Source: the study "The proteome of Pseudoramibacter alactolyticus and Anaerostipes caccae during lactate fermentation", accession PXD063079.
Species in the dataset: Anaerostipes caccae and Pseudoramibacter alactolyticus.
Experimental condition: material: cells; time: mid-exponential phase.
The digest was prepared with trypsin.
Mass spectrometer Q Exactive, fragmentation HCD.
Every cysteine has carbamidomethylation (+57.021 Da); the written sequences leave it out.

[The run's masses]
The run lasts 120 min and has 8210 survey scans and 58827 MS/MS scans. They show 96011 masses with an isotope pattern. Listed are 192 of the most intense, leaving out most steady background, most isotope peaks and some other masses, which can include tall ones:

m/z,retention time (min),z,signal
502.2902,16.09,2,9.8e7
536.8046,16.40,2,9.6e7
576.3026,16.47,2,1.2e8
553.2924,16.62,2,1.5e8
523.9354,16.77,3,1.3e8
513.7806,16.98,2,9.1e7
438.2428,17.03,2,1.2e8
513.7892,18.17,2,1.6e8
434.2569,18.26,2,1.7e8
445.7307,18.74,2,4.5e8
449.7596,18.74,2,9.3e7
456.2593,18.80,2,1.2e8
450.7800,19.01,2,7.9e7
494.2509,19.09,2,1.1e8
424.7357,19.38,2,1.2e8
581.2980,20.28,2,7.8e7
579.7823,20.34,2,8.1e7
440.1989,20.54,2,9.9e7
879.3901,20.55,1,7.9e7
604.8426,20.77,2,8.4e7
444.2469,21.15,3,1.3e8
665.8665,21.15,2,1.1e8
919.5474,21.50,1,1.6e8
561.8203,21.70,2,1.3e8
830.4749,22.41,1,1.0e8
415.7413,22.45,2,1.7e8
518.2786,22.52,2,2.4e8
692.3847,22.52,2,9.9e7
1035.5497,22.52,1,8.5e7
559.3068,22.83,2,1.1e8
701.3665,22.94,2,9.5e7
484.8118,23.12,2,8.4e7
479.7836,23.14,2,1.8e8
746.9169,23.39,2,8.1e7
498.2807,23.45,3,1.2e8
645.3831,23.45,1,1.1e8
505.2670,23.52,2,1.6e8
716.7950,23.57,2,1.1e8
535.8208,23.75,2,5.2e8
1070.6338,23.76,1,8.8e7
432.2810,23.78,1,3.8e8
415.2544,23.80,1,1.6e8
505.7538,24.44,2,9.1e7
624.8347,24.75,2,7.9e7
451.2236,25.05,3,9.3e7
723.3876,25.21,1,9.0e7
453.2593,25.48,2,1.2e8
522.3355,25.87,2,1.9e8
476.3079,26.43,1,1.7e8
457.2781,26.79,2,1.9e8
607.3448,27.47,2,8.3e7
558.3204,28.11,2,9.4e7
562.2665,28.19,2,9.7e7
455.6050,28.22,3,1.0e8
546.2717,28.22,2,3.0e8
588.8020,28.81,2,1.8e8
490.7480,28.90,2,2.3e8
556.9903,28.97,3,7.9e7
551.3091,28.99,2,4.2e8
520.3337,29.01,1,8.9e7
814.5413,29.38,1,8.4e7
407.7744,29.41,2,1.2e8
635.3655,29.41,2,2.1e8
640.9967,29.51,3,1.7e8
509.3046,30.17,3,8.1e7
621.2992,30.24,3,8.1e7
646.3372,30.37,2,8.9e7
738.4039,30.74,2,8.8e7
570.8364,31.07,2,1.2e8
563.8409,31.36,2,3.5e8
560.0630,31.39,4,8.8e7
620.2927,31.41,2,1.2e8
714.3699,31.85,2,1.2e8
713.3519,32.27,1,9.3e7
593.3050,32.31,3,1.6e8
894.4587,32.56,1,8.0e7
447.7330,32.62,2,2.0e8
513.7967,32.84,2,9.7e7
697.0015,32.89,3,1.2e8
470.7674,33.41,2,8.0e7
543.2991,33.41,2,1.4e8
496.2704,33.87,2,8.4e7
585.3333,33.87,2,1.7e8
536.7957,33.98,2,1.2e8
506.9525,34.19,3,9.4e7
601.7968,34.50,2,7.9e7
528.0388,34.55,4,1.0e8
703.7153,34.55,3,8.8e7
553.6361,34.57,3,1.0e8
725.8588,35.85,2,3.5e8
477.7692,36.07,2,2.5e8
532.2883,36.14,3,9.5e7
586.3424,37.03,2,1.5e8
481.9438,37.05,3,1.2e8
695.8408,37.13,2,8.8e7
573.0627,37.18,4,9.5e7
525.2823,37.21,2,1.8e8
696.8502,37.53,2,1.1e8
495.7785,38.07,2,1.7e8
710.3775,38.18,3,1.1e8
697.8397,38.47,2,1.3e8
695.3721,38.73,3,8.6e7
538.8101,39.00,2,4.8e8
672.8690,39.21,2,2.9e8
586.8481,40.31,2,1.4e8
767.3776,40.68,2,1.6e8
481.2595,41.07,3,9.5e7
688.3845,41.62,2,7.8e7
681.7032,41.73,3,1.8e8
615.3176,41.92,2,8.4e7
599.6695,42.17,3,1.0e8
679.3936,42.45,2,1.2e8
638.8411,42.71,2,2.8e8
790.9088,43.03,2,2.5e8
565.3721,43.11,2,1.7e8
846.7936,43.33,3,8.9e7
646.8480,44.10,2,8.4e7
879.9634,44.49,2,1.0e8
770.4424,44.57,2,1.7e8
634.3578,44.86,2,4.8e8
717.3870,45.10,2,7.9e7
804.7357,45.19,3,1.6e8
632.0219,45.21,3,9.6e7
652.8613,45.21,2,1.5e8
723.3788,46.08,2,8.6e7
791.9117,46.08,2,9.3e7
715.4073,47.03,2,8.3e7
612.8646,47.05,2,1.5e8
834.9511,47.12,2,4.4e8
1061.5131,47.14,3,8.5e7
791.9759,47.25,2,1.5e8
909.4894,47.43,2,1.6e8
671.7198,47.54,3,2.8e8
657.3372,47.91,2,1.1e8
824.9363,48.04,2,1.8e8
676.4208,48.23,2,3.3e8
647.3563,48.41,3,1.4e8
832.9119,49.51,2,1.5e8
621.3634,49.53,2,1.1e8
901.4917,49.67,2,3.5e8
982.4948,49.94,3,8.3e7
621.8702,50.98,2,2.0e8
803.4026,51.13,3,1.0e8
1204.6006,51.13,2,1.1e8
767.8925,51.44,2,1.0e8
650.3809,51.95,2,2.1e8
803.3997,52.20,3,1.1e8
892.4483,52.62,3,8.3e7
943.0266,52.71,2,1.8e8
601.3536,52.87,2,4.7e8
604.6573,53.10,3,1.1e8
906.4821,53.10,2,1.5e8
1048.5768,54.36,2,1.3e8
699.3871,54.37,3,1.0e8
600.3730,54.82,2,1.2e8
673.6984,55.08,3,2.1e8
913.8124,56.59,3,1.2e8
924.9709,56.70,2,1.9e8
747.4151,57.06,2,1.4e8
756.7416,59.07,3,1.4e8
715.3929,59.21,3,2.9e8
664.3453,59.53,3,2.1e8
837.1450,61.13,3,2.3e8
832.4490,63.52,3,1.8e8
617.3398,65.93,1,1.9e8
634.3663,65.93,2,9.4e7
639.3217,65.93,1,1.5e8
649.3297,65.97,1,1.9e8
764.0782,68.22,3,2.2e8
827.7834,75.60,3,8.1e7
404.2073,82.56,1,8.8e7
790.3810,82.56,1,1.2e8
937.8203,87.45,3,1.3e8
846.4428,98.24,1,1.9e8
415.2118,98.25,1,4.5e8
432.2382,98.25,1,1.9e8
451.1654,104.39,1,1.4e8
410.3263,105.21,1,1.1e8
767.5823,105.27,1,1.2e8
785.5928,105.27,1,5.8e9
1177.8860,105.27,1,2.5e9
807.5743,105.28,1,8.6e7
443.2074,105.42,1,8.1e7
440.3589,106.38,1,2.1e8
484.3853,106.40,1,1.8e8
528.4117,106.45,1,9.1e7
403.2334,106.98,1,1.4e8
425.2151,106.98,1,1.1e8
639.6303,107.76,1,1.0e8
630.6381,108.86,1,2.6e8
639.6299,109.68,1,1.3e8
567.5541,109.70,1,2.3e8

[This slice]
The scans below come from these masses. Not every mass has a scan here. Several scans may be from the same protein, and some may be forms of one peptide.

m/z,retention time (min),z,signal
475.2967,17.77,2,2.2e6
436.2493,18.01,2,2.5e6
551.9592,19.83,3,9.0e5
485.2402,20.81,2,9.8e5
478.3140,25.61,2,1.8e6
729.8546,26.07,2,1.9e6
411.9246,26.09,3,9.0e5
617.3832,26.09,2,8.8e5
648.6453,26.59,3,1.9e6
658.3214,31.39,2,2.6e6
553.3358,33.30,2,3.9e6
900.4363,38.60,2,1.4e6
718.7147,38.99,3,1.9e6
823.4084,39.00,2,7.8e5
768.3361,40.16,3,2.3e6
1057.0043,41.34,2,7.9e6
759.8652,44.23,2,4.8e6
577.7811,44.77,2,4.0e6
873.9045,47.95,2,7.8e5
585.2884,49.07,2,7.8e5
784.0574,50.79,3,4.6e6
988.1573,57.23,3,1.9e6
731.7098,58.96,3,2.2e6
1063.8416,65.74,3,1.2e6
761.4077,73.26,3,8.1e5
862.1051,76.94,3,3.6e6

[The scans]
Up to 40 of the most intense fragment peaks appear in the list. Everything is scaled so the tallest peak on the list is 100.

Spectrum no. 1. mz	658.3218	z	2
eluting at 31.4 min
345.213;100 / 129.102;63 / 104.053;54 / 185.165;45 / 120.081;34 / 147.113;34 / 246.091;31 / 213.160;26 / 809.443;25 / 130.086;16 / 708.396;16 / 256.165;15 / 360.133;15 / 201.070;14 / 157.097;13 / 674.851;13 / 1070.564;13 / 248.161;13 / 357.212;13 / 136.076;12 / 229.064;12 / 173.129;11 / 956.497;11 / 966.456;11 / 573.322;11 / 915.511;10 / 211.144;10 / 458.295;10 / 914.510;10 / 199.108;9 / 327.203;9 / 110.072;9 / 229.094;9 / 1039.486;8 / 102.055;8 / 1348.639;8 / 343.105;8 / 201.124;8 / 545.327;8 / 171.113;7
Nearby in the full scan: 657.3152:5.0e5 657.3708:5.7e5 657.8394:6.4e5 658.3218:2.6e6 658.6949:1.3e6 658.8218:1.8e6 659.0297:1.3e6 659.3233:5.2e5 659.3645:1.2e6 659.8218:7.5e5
Peak annotations: 147.113 y1 +K | 248.161 y2 +T | 345.213 y3 +P | 458.295 y4 +I | 545.327 y5 +S | 708.396 y6 +Y | 809.443 y7 +T | 956.497 y8 +F | 1070.564 y9 +N | 246.091 b2 +MN | 360.133 b3 +N | 129.102 y1-H2O | 130.086 y1-NH3 | 327.203 y3-H2O | 229.064 b2-NH3 | 343.105 b3-NH3 | 171.113 int PT-CO | 173.129 int SI-CO | 199.108 int PT | 201.124 int SI | 211.144 int IP | 229.094 int NN | 104.053 M immonium | 120.081 F immonium | 136.076 Y immonium
Best hit: MNNFTYSIPTK [very strong]
Protein: Alcohol dehydrogenase, iron-dependent (ANACAC_01371, B0MCS9, Anaerostipes caccae)

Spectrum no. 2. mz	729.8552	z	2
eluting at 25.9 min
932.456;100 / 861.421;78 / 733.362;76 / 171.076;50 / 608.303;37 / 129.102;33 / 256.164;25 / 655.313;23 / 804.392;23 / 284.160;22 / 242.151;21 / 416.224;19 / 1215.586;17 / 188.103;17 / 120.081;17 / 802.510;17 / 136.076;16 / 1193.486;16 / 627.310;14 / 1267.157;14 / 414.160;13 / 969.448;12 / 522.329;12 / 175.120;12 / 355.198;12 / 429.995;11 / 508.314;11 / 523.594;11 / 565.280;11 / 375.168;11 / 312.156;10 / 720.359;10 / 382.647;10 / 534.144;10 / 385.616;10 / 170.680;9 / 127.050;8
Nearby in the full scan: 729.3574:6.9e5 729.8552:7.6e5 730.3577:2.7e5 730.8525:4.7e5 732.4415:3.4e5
Peak annotations: nothing assigned
Best hit: not identified

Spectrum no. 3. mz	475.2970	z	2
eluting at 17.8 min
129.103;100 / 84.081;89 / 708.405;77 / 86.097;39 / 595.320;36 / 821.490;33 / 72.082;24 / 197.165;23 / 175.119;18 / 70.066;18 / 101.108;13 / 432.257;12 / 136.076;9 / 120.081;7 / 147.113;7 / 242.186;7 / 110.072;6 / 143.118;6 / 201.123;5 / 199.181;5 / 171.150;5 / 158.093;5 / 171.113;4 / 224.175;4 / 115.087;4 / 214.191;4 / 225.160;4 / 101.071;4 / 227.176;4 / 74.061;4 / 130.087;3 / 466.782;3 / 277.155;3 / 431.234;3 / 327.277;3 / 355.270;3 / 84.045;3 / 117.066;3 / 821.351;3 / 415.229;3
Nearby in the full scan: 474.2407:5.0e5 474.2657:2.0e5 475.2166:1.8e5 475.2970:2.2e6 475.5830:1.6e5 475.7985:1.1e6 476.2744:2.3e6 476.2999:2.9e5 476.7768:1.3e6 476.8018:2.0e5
Peak annotations: 175.119 y1 +R | 432.257 y4 +SAV | 595.320 y5 +Y | 708.405 y6 +I | 821.490 y7 +I | 242.186 b2 +KI | 355.270 b3 +I | 158.093 y1-NH3 | 415.229 y4-NH3 | 224.175 b2-H2O | 225.160 b2-NH3 | 101.108 a1 | 214.191 a2 | 327.277 a3 | 466.782 parent-NH3++ | 143.118 int AV-CO | 171.113 int AV | 199.181 int II-CO | 227.176 int II | 277.155 int IY | 72.082 V immonium | 84.081 K-NH3 immonium | 86.097 L/I immonium | 136.076 Y immonium
Best hit: KIIYSAVR [very strong]
Protein: Transcriptional regulator, TetR family (ANACAC_03754, B0MJE2, Anaerostipes caccae)

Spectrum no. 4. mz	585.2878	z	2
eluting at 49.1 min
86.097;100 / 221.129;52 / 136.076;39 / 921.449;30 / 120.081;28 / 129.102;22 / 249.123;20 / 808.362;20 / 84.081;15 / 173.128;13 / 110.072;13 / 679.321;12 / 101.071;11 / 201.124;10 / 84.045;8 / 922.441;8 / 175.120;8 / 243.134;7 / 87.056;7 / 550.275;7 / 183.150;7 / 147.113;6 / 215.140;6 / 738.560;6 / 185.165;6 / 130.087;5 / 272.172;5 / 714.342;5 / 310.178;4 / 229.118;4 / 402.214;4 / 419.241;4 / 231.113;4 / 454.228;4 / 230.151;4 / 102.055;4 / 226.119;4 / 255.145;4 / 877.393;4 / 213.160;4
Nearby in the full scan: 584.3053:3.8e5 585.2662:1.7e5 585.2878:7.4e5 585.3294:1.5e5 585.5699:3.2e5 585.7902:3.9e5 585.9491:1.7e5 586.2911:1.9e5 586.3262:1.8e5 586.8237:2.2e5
Peak annotations: 175.120 y1 +R | 272.172 y2 +P | 419.241 y3 +F | 550.275 y4 +M | 679.321 y5 +E | 808.362 y6 +E | 921.449 y7 +L | 249.123 b2 +TF | 255.145 y2-NH3 | 402.214 y3-NH3 | 231.113 b2-H2O | 221.129 a2 | 215.140 int LE-CO | 243.134 int LE | 84.045 E-H2O immonium | 86.097 L/I immonium | 102.055 E immonium | 120.081 F immonium
Best hit: TFLEEMFPR [very strong]
Protein: Transcriptional regulator, TetR family (ANACAC_03754, B0MJE2, Anaerostipes caccae)

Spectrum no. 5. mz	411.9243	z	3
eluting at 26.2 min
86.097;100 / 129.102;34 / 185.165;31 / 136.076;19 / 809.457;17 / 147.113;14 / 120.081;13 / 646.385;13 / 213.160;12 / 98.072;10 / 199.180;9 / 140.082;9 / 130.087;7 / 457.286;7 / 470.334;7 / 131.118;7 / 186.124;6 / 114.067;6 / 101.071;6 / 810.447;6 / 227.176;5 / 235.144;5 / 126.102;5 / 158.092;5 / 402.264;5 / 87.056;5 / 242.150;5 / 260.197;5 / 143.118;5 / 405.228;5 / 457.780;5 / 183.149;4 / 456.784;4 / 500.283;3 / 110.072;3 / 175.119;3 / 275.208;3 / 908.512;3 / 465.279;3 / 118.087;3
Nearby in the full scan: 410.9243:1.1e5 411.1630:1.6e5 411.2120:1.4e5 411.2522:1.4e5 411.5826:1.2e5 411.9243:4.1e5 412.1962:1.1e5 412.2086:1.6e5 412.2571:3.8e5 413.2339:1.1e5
Peak annotations: 147.113 y1 +K | 275.208 y2 +K | 646.385 y7 | 809.457 y8 +Y | 405.228 y8++ | 908.512 y9 +V | 213.160 b2 +VL | 129.102 y1-H2O | 130.087 y1-NH3 | 185.165 a2 | 199.180 int LL-CO | 227.176 int LL | 86.097 L/I immonium | 136.076 Y immonium
Best hit: VLLVYGGGSIKK [very strong]
Protein: Alcohol dehydrogenase, iron-dependent (ANACAC_01371, B0MCS9, Anaerostipes caccae)

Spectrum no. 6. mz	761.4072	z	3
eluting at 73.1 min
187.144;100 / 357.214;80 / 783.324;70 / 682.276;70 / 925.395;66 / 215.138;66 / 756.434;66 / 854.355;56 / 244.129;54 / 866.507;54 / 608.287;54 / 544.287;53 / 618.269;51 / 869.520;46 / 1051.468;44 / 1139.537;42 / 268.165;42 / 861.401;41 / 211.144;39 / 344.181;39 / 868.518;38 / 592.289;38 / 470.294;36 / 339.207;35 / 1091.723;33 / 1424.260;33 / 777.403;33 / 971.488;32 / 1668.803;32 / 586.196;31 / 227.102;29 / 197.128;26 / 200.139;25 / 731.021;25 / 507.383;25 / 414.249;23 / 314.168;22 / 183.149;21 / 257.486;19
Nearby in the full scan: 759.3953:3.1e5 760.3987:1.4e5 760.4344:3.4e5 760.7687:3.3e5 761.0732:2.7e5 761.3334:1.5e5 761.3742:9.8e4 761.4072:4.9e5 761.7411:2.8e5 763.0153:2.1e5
Peak annotations: 682.276 y6 | 783.324 y7 +T | 854.355 y8 +A | 925.395 y9 +A | 1139.537 y11 +TL | 215.138 b2 +IT | 357.214 b4 +AA | 470.294 b5 +L | 244.129 y2-H2O | 861.401 y9-CH4SO | 197.128 b2-H2O | 268.165 b3-H2O | 339.207 b4-H2O | 187.144 a2 | 183.149 int LP-CO | 211.144 int LP
Best hit: ITAALPIYSVLTLAATGSEM[+15.9949]DK with an M+1 precursor [strong]
Protein: Alcohol dehydrogenase, iron-dependent (ANACAC_01371, B0MCS9, Anaerostipes caccae)

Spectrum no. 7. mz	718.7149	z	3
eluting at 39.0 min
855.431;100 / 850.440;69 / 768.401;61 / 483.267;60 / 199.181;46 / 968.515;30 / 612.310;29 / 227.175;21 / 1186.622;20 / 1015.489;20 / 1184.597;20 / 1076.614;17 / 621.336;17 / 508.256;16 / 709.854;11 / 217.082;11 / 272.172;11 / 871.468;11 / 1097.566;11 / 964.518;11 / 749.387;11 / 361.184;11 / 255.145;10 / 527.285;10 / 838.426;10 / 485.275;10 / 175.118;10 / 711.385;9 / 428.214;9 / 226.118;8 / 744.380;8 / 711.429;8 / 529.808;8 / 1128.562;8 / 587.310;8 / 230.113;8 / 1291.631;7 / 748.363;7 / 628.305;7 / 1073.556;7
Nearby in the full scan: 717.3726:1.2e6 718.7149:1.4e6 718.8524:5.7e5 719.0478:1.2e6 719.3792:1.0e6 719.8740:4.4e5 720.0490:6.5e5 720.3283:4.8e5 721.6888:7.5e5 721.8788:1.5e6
Peak annotations: 175.118 y1 +R | 272.172 y2 +P | 483.267 y4 +PN | 612.310 y5 +E | 711.385 y6 +V | 768.401 y7 +G | 855.431 y8 +S | 428.214 y8++ | 968.515 y9 +L | 1097.566 y10 +E | 1184.597 y11 +S | 227.175 b2 +IL | 711.429 b7 | 871.468 b8 +C | 1186.622 b11 +VSE | 255.145 y2-NH3 | 199.181 a2 | 217.082 int SE
Best hit: ILKDAGLCVSELSGVEPNPR [very strong]
Protein: Alcohol dehydrogenase, iron-dependent (ANACAC_01371, B0MCS9, Anaerostipes caccae)

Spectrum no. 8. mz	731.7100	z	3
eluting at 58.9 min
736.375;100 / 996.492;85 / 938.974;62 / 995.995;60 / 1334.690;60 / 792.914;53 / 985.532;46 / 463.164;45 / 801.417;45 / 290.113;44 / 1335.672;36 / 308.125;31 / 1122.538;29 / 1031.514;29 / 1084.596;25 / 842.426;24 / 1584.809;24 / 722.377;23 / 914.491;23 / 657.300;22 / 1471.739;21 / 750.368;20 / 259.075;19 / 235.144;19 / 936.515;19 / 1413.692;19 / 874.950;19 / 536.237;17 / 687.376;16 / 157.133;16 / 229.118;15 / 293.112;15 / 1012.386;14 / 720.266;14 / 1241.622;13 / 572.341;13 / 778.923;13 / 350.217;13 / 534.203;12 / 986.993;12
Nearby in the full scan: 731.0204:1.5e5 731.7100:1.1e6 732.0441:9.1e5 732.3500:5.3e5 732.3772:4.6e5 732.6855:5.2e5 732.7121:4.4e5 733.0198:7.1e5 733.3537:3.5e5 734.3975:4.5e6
Peak annotations: 722.377 y6 | 308.125 b3 +GSY | 536.237 b5 +VE | 750.368 b7 +LT | 1122.538 b10 +KED | 1334.690 b12 +IV | 1471.739 b13 +H | 736.375 b13++ | 792.914 b14++ +I | 938.974 b16++ +YE | 995.995 b17++ +N | 1031.514 b18++ +A | 290.113 b3-H2O | 986.993 b17-H2O++ | 229.118 int VE | 293.112 int YE | 350.217 int IVH | 996.492 b17++ 13C
Best hit: GSYVELTKEDIVHIYENAL [very strong]
Protein: Alcohol dehydrogenase, iron-dependent (ANACAC_01371, B0MCS9, Anaerostipes caccae)

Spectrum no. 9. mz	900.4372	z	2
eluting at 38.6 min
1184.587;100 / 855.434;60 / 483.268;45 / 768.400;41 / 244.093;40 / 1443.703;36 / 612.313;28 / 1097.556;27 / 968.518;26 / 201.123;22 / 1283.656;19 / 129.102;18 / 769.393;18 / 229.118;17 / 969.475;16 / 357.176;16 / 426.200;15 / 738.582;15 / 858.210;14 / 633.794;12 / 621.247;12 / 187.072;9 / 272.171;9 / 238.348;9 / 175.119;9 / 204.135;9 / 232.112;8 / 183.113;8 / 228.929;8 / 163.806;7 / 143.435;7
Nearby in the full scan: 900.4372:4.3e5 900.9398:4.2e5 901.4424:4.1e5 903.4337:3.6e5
Relative to scan 7, the neutral mass is about 354.26 Da lighter. The peaks in common include scan 7's y2, y4, y5, y7, y8, y9, y10 and y11. Moved by the same mass: scan 7's b7 to 357.176 (b4 here).
Peak annotations: 175.119 y1 +R | 272.171 y2 +P | 483.268 y4 +PN | 612.313 y5 +E | 768.400 y7 +GV | 855.434 y8 +S | 968.518 y9 +L | 1097.556 y10 +E | 1184.587 y11 +S | 1283.656 y12 +V | 1443.703 y13 +C | 187.072 b2 +DA | 244.093 b3 +G | 357.176 b4 +L | 183.113 int LS-H2O | 201.123 int LS | 229.118 int VE
Best hit: DAGLCVSELSGVEPNPR [very strong]
Protein: Alcohol dehydrogenase, iron-dependent (ANACAC_01371, B0MCS9, Anaerostipes caccae)

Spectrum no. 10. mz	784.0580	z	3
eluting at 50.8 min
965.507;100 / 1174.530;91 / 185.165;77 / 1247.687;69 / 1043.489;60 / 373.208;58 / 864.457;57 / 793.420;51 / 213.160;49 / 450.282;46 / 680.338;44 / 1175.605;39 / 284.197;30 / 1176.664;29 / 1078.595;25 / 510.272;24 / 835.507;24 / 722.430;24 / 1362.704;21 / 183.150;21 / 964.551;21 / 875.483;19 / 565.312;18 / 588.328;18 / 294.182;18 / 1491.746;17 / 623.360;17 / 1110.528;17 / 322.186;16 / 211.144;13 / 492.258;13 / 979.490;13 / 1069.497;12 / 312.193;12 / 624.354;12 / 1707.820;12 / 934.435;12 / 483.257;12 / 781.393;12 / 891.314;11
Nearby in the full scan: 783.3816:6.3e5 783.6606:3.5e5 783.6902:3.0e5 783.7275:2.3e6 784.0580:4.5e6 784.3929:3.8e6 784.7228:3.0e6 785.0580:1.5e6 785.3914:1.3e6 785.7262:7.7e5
Peak annotations: 373.208 y3 +PEK | 510.272 y4 +H | 623.360 y5 +L | 722.430 y6 +V | 835.507 y7 +L | 964.551 y8 +E | 1247.687 y10 +PW | 624.354 y10++ | 1362.704 y11 +D | 1491.746 y12 +E | 1707.820 y14 +SE | 934.435 y15++ +C | 1069.497 y19++ | 213.160 b2 +VI | 284.197 b3 +A | 492.258 y4-H2O | 185.165 a2
Best hit: VIAAGACSEEDPWELVLHPEK [strong]
Protein: Alcohol dehydrogenase, iron-dependent (ANACAC_01371, B0MCS9, Anaerostipes caccae)

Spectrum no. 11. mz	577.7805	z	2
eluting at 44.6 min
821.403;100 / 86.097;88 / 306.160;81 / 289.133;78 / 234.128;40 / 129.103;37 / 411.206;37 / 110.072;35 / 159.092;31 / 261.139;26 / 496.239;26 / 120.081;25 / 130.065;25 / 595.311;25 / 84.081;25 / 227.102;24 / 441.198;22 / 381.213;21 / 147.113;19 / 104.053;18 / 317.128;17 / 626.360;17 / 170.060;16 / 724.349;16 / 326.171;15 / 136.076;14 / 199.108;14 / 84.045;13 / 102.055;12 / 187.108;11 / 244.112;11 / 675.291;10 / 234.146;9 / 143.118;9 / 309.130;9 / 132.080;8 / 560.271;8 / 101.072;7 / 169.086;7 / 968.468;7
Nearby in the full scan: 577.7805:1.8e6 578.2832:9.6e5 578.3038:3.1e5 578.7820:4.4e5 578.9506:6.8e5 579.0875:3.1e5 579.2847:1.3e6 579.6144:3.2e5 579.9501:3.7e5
Peak annotations: 147.113 y1 +K | 234.146 y2 +S | 381.213 y3 +F | 496.239 y4 +D | 595.311 y5 +V | 724.349 y6 +E | 821.403 y7 +P | 411.206 y7++ | 968.468 y8 +F | 129.103 y1-H2O | 306.160 a2 | 326.171 int PEV | 441.198 int PEVD | 84.045 E-H2O immonium | 84.081 K-NH3 immonium | 102.055 E immonium | 120.081 F immonium | 159.092 W immonium
Best hit: WFPEVDFSK [very strong]
Protein: Transcriptional regulator, TetR family (ANACAC_03754, B0MJE2, Anaerostipes caccae)

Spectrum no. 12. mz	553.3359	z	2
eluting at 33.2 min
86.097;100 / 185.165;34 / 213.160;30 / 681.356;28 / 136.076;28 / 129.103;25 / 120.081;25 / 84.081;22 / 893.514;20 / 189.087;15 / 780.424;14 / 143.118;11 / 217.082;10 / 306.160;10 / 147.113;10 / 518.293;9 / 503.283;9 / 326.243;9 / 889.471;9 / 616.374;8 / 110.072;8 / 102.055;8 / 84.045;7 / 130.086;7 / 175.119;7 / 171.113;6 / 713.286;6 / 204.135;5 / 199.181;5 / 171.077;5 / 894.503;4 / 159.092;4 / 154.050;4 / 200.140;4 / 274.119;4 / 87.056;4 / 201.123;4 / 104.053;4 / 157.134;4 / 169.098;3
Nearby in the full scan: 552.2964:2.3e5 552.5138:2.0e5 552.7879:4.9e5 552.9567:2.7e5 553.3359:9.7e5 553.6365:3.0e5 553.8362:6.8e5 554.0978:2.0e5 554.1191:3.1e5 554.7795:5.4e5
Compared with scan 5, this peptide measures about 128.09 Da lighter. Shared peaks include that scan's b2 and y1. Moved by the same mass: that scan's y7 to 518.293 (y6 here), y8 to 681.356 (y7 here), y9 to 780.424 (y8 here).
Peak annotations: 147.113 y1 +K | 518.293 y6 | 681.356 y7 +Y | 780.424 y8 +V | 893.514 y9 +L | 213.160 b2 +VL | 326.243 b3 +L | 129.103 y1-H2O | 130.086 y1-NH3 | 185.165 a2 | 201.123 int SI | 84.081 K-NH3 immonium | 86.097 L/I immonium | 136.076 Y immonium
Best hit: VLLVYGGGSIK [very strong]
Protein: Alcohol dehydrogenase, iron-dependent (ANACAC_01371, B0MCS9, Anaerostipes caccae)

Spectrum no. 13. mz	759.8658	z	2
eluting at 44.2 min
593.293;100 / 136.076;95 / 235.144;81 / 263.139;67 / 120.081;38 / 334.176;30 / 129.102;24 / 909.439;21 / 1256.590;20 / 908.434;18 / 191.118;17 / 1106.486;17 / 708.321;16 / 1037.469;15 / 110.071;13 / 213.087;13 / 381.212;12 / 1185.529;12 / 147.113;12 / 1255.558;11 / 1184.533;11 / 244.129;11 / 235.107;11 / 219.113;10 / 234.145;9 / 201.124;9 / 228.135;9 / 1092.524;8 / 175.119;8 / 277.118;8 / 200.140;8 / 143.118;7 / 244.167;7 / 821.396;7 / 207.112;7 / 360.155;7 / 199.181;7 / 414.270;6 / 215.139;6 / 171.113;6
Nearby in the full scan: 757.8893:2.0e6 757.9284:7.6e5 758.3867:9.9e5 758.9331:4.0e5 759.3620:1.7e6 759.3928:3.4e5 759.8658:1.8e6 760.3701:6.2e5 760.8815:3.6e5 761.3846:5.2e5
Peak annotations: 147.113 y1 +K | 234.145 y2 +S | 381.212 y3 +F | 593.293 y5 +PD | 708.321 y6 +D | 821.396 y7 +I | 908.434 y8 +S | 1037.469 y9 +E | 263.139 b2 +VY | 334.176 b3 +A | 129.102 y1-H2O | 235.144 a2 | 191.118 int AF-CO | 201.124 int SI | 207.112 int YA-CO | 213.087 int DP | 219.113 int AF | 235.107 int YA | 277.118 int FE | 360.155 int PDF | 120.081 F immonium | 136.076 Y immonium | 909.439 y8 13C
Best hit: VYAFESIDPDFSK with an M+1 precursor [very strong]
Protein: 3-isopropylmalate dehydratase small subunit (leuD, B0MIT7, Anaerostipes caccae)

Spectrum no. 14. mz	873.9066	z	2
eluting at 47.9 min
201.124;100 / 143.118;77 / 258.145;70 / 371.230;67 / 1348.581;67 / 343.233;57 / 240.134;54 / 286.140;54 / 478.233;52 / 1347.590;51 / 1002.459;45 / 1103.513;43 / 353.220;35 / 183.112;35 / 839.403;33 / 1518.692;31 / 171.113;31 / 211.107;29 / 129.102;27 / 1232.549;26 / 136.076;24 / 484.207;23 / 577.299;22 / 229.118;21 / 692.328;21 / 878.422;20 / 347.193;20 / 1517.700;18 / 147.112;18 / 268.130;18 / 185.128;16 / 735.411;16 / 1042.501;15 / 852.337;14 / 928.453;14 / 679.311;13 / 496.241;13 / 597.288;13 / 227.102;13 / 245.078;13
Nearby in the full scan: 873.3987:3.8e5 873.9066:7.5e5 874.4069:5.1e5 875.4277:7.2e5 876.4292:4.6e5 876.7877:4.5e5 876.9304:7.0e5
Peak annotations: 147.112 y1 +K | 347.193 y3 +AE | 478.233 y4 +M | 577.299 y5 +V | 692.328 y6 +D | 839.403 y7 +F | 1002.459 y8 +Y | 1103.513 y9 +T | 1232.549 y10 +E | 1347.590 y11 +D | 1517.700 y13 +GI | 229.118 b2 +EV | 286.140 b3 +G | 129.102 y1-H2O | 211.107 b2-H2O | 268.130 b3-H2O | 496.241 b5-H2O | 201.124 a2 | 258.145 a3 | 143.118 int GI-CO | 171.113 int GI | 245.078 int DE | 136.076 Y immonium | 1518.692 y13 13C
Best hit: EVGIDETYFDVMAEK with an M+1 precursor [very strong]
Protein: Alcohol dehydrogenase, iron-dependent (ANACAC_01371, B0MCS9, Anaerostipes caccae)

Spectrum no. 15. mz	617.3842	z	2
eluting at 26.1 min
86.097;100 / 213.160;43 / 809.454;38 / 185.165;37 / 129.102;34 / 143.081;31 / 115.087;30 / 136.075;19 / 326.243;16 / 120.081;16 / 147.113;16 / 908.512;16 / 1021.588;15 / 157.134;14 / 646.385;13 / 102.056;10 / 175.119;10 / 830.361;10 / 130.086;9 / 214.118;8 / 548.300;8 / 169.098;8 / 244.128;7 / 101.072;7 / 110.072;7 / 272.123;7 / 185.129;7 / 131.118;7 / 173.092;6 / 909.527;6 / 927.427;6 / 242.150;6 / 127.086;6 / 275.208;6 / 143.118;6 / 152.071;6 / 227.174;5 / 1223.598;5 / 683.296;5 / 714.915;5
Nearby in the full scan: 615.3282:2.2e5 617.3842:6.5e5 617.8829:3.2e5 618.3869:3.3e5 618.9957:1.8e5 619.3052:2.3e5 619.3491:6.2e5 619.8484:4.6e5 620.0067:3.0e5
Same neutral mass as scan 5, at another charge and at about the same time. Recurring here: that scan's b2, y1, y2, y7, y8 and y9.
Peak annotations: 147.113 y1 +K | 275.208 y2 +K | 646.385 y7 | 809.454 y8 +Y | 908.512 y9 +V | 1021.588 y10 +L | 213.160 b2 +VL | 326.243 b3 +L | 129.102 y1-H2O | 130.086 y1-NH3 | 185.165 a2 | 227.174 int LL | 86.097 L/I immonium | 136.075 Y immonium
Best hit: VLLVYGGGSIKK [very strong]
Protein: Alcohol dehydrogenase, iron-dependent (ANACAC_01371, B0MCS9, Anaerostipes caccae)

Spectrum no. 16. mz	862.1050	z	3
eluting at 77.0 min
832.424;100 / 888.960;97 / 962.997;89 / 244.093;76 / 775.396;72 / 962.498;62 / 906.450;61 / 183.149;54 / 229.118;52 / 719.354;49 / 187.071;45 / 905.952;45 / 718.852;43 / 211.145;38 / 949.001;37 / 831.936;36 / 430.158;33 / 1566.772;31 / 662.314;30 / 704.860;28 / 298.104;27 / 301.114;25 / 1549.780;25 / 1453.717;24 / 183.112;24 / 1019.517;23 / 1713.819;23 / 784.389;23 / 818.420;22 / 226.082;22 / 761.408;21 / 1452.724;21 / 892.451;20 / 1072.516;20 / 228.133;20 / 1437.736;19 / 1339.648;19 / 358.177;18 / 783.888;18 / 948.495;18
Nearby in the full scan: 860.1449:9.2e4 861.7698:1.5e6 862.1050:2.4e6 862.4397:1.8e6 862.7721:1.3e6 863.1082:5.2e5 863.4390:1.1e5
Peak annotations: 211.145 b2 +LP | 718.852 b13++ | 1549.780 b14 +L | 775.396 b14++ | 831.936 b15++ +I | 888.960 b16++ +N | 962.498 b17++ +F | 229.118 y2-H2O | 183.149 a2 | 228.133 int GGL | 301.114 int NEG | 358.177 int PPY | 430.158 int NEGE | 719.354 b13++ 13C | 962.997 b17++ 13C
Best hit: LPPYMQNILDHGGLINFLNEGEV with an M+1 precursor [strong]
Protein: 3-isopropylmalate dehydratase small subunit (leuD, B0MIT7, Anaerostipes caccae)

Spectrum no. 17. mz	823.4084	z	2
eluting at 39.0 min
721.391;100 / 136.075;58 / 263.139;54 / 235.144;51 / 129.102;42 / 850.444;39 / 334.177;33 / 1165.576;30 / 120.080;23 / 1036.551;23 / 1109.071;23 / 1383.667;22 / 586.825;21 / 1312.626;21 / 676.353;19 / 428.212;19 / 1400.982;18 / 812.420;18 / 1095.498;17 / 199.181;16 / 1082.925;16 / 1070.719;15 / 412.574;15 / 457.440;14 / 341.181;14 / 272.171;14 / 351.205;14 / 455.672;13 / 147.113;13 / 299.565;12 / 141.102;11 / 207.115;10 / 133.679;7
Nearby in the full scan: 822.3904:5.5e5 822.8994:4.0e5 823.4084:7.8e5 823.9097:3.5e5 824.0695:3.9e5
Peak annotations: 147.113 y1 +K | 721.391 y6 | 1165.576 y10 | 1383.667 y12 +AF | 263.139 b2 +VY | 334.177 b3 +A | 129.102 y1-H2O | 235.144 a2 | 120.080 F immonium | 136.075 Y immonium
Best hit: VYAFESIDPDFSKK [strong]
Protein: 3-isopropylmalate dehydratase small subunit (leuD, B0MIT7, Anaerostipes caccae)

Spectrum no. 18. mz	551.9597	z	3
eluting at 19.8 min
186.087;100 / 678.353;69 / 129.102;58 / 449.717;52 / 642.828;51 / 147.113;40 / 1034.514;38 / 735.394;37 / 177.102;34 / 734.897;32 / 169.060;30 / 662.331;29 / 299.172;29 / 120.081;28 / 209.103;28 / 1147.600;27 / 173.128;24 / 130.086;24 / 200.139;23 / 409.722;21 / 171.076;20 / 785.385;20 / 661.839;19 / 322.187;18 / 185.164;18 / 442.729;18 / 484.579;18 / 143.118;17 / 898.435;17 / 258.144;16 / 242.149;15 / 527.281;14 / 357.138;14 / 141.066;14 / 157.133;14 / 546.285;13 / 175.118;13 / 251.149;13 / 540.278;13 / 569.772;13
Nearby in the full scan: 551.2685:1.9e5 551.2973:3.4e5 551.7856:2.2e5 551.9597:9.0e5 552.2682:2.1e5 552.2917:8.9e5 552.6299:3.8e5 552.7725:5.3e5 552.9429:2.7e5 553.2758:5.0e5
Peak annotations: 147.113 y1 +K | 409.722 y7++ | 1034.514 y9 +SE | 1147.600 y10 +L | 642.828 y11++ +H | 678.353 y12++ +A | 734.897 y13++ +I | 186.087 b2 +GQ | 299.172 b3 +I | 129.102 y1-H2O | 130.086 y1-NH3 | 258.144 y2-H2O | 169.060 b2-NH3 | 546.285 parent-NH3+++ | 209.103 int AH | 242.149 int QI | 251.149 int HL | 322.187 int IAH | 735.394 y13++ 13C
Best hit: GQIAHLSELRESGEK [very strong]
Protein: Alcohol dehydrogenase, iron-dependent (ANACAC_01371, B0MCS9, Anaerostipes caccae)

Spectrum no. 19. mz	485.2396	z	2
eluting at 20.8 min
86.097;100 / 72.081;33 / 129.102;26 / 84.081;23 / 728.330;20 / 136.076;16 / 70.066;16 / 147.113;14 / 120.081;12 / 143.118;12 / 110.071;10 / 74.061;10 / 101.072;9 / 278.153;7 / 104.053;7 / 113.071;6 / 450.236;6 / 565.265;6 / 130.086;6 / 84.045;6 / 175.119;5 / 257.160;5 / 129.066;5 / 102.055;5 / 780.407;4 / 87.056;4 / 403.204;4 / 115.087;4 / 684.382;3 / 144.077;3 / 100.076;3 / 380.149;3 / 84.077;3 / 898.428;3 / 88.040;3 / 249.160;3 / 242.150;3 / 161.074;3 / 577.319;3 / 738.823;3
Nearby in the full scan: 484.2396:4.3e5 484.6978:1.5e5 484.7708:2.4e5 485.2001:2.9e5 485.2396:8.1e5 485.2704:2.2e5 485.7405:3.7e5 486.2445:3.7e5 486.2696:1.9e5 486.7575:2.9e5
Peak annotations: 147.113 y1 +K | 278.153 y2 +M | 450.236 y4 +TA | 565.265 y5 +D | 728.330 y6 +Y | 898.428 y8 +GI | 129.066 b2 +AG | 242.150 b3 +I | 129.102 y1-H2O | 130.086 y1-NH3 | 101.072 a2 | 380.149 int YDT | 74.061 T immonium | 84.081 K-NH3 immonium | 86.097 L/I immonium | 88.040 D immonium | 104.053 M immonium | 136.076 Y immonium
Best hit: AGIYDTAMK [very strong]
Protein: Alcohol dehydrogenase, iron-dependent (ANACAC_01371, B0MCS9, Anaerostipes caccae)

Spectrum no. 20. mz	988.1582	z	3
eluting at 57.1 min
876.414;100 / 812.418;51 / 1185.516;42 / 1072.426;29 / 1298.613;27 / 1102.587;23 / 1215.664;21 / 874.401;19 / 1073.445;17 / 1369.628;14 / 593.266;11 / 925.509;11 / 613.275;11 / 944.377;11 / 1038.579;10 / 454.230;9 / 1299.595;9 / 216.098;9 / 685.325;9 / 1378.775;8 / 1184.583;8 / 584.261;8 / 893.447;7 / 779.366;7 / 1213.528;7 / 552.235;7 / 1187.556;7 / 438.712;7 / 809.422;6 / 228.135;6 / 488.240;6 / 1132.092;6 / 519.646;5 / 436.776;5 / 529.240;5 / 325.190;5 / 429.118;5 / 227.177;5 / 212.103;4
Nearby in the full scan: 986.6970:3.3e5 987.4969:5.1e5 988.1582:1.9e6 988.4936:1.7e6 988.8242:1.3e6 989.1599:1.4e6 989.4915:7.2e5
Peak annotations: 552.235 y4 | 779.366 y6 +NI | 876.414 y7 +P | 438.712 y7++ | 1102.587 y9 +LL | 1215.664 y10 +L | 893.447 y23+++ | 613.275 b5 | 944.377 b8 +DTD | 1072.426 b9 +Q | 1185.516 b10 +I | 593.266 b10++ | 1298.613 b11 +I | 1369.628 b12 +A | 685.325 b12++ | 874.401 b15++ +SQY | 488.240 y4-CH4SO | 812.418 y7-CH4SO | 1038.579 y9-CH4SO | 584.261 b10-H2O++ | 212.103 int PN | 216.098 int SQ | 227.177 int II | 228.135 int NI | 325.190 int LPN | 454.230 int PNIE
Best hit: FHNDVDTDQIIASQYLLLPNIEEM[+15.9949]K [strong]
Protein: 3-isopropylmalate dehydratase small subunit (leuD, B0MIT7, Anaerostipes caccae)

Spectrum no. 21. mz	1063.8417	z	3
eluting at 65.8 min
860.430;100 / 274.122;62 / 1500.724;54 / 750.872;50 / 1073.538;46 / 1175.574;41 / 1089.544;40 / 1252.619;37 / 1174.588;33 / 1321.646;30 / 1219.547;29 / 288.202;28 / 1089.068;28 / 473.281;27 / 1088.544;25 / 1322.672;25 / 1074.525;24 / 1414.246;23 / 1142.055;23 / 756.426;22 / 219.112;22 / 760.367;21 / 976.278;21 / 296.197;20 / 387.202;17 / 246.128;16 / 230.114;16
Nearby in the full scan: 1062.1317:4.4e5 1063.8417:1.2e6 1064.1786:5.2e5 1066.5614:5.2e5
Peak annotations: 473.281 y4 | 387.202 y7++ +NAD | 860.430 y8 +S | 1073.538 y10 +NV | 1174.588 y11 +T | 1321.646 y12 +F | 230.114 b2 +QT
Best hit: QTAAGTADM[+15.9949]ISHIFENYFTNVSNADVQAR with an M+2 precursor [moderate] or QTAAGTADMISH[+15.9949]IFENYFTNVSNADVQAR with an M+2 precursor [very weak]
Too few site-determining ions to place the modification firmly.
Protein: Alcohol dehydrogenase, iron-dependent (ANACAC_01371, B0MCS9, Anaerostipes caccae)

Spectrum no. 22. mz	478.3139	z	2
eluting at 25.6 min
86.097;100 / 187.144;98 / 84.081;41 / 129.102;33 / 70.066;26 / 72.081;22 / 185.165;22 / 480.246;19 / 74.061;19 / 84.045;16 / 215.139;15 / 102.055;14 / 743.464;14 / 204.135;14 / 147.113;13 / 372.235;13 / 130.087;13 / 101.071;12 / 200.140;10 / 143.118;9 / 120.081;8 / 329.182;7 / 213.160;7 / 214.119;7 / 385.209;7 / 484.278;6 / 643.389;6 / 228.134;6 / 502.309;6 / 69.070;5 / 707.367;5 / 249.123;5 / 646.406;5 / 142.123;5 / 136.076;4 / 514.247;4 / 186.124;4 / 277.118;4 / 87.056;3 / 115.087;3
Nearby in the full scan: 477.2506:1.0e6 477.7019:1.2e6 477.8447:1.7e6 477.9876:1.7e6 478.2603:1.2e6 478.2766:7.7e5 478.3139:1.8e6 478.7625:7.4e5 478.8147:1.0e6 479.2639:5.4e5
Peak annotations: 147.113 y1 +K | 646.406 y6 | 743.464 y7 +P | 372.235 y7++ | 213.160 b2 +IV | 129.102 y1-H2O | 130.087 y1-NH3 | 185.165 a2 | 385.209 int VPST | 484.278 int PSTVV | 70.066 P immonium | 72.081 V immonium | 74.061 T immonium | 84.081 K-NH3 immonium | 86.097 L/I immonium
Best hit: IVPSTVVIK [strong]
Protein: 4Fe-4S Mo/W bis-MGD-type domain-containing protein (HMP0721_2296, E6MJW1, Pseudoramibacter alactolyticus)

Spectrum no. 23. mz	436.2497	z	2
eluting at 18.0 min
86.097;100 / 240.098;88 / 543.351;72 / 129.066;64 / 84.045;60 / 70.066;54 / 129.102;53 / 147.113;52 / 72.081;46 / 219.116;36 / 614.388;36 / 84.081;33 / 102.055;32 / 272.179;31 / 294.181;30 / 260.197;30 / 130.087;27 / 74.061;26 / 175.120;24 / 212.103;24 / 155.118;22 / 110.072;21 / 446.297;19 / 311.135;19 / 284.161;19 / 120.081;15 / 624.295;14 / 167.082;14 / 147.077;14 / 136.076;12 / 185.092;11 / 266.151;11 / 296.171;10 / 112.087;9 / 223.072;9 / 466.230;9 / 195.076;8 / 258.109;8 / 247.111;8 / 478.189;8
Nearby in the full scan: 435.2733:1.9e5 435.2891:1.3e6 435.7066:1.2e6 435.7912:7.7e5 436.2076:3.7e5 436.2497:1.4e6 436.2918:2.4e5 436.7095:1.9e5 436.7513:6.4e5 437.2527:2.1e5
Peak annotations: 147.113 y1 +K | 260.197 y2 +L | 446.297 y4 +SV | 543.351 y5 +P | 272.179 y5++ | 614.388 y6 +A | 258.109 b2 +EQ | 129.102 y1-H2O | 130.087 y1-NH3 | 240.098 b2-H2O | 311.135 b3-H2O | 102.055 a1 | 167.082 int PS-H2O | 185.092 int PS | 266.151 int PSV-H2O | 284.161 int PSV | 70.066 P immonium | 72.081 V immonium | 84.045 E-H2O immonium | 84.081 K-NH3 immonium | 86.097 L/I immonium
Best hit: EQAPSVLK [strong]
Protein: 3-isopropylmalate dehydratase small subunit (leuD, B0MIT7, Anaerostipes caccae)

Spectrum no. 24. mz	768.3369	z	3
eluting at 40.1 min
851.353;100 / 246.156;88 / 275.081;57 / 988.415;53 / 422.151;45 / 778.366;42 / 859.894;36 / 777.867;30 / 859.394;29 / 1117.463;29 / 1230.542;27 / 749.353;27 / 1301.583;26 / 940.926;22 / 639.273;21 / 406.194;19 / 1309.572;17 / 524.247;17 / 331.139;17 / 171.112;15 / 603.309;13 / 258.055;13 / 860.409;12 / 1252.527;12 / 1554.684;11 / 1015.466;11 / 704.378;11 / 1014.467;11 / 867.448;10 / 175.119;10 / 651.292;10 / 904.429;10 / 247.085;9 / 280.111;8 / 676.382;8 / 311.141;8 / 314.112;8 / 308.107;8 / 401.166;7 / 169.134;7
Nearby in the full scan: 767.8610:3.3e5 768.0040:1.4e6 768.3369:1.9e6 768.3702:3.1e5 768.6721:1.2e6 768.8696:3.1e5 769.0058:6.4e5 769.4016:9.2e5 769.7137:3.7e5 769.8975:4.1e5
Peak annotations: 175.119 y1 +R | 246.156 y2 +A | 524.247 y4 +YD | 639.273 y5 +D | 851.353 y7 +PD | 988.415 y8 +H | 1117.463 y9 +E | 1230.542 y10 +L | 1301.583 y11 +A | 651.292 y11++ | 749.353 y13++ +PV | 777.867 y14++ +G | 859.394 y15++ +Y | 940.926 y16++ +Y | 1014.467 y17++ +F | 275.081 b2 +NC | 422.151 b3 +F | 258.055 b2-NH3 | 247.085 a2 | 171.112 int VA | 280.111 int CF-CO | 308.107 int CF | 311.141 int FY | 778.366 y14++ 13C | 859.894 y15++ 13C
Best hit: NCFYYGPVALEHPDDYDAR with an M+1 precursor [very strong]
Protein: Alcohol dehydrogenase, iron-dependent (ANACAC_01371, B0MCS9, Anaerostipes caccae)

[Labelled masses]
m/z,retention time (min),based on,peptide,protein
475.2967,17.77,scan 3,KIIYSAVR,"Transcriptional regulator, TetR family (B0MJE2)"
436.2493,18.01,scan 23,EQAPSVLK,leuD
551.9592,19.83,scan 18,GQIAHLSELRESGEK,"Alcohol dehydrogenase, iron-dependent (B0MCS9)"
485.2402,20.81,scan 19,AGIYDTAMK,"Alcohol dehydrogenase, iron-dependent (B0MCS9)"
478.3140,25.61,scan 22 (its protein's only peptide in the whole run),IVPSTVVIK,4Fe-4S Mo/W bis-MGD-type domain-containing protein (E6MJW1) (rests on one peptide)
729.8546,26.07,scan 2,unlabelled,-
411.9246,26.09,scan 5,VLLVYGGGSIKK,"Alcohol dehydrogenase, iron-dependent (B0MCS9)"
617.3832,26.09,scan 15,VLLVYGGGSIKK,"Alcohol dehydrogenase, iron-dependent (B0MCS9)"
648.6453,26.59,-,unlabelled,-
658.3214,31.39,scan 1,MNNFTYSIPTK,"Alcohol dehydrogenase, iron-dependent (B0MCS9)"
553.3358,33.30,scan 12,VLLVYGGGSIK,"Alcohol dehydrogenase, iron-dependent (B0MCS9)"
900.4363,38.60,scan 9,DAGLCVSELSGVEPNPR,"Alcohol dehydrogenase, iron-dependent (B0MCS9)"
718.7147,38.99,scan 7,ILKDAGLCVSELSGVEPNPR,"Alcohol dehydrogenase, iron-dependent (B0MCS9)"
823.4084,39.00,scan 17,VYAFESIDPDFSKK,leuD
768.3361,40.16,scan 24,NCFYYGPVALEHPDDYDAR with an M+1 precursor,"Alcohol dehydrogenase, iron-dependent (B0MCS9)"
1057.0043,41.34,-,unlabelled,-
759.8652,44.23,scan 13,VYAFESIDPDFSK with an M+1 precursor,leuD
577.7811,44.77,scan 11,WFPEVDFSK,"Transcriptional regulator, TetR family (B0MJE2)"
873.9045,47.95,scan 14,EVGIDETYFDVMAEK with an M+1 precursor,"Alcohol dehydrogenase, iron-dependent (B0MCS9)"
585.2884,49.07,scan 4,TFLEEMFPR,"Transcriptional regulator, TetR family (B0MJE2)"
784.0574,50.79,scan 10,VIAAGACSEEDPWELVLHPEK,"Alcohol dehydrogenase, iron-dependent (B0MCS9)"
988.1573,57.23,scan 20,FHNDVDTDQIIASQYLLLPNIEEM[+15.9949]K,leuD
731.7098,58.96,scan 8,GSYVELTKEDIVHIYENAL,"Alcohol dehydrogenase, iron-dependent (B0MCS9)"
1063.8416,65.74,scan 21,QTAAGTADM[+15.9949]ISHIFENYFTNVSNADVQAR with an M+2 precursor (site uncertain),"Alcohol dehydrogenase, iron-dependent (B0MCS9)"
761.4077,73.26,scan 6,ITAALPIYSVLTLAATGSEM[+15.9949]DK with an M+1 precursor,"Alcohol dehydrogenase, iron-dependent (B0MCS9)"
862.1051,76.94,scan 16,LPPYMQNILDHGGLINFLNEGEV with an M+1 precursor,leuD

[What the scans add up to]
- Scans 1, 5, 6, 7, 8, 9, 10, 12, 14, 15, 18, 19, 21 and 24: 13 peptides of Alcohol dehydrogenase, iron-dependent (ANACAC_01371, B0MCS9, Anaerostipes caccae). These scans cover residues 1-11, 17-72, 105-147, 186-214, 222-240, 346-360 and 367-385 of its 385 residues.
- Scans 3, 4 and 11: 3 peptides of Transcriptional regulator, TetR family (ANACAC_03754, B0MJE2, Anaerostipes caccae). These scans cover residues 26-33 and 142-159 of its 216 residues.
- Scans 13, 16, 17, 20 and 23: 5 peptides of 3-isopropylmalate dehydratase small subunit (leuD, B0MIT7, Anaerostipes caccae). These scans cover residues 7-45, 65-72 and 136-158 of its 158 residues.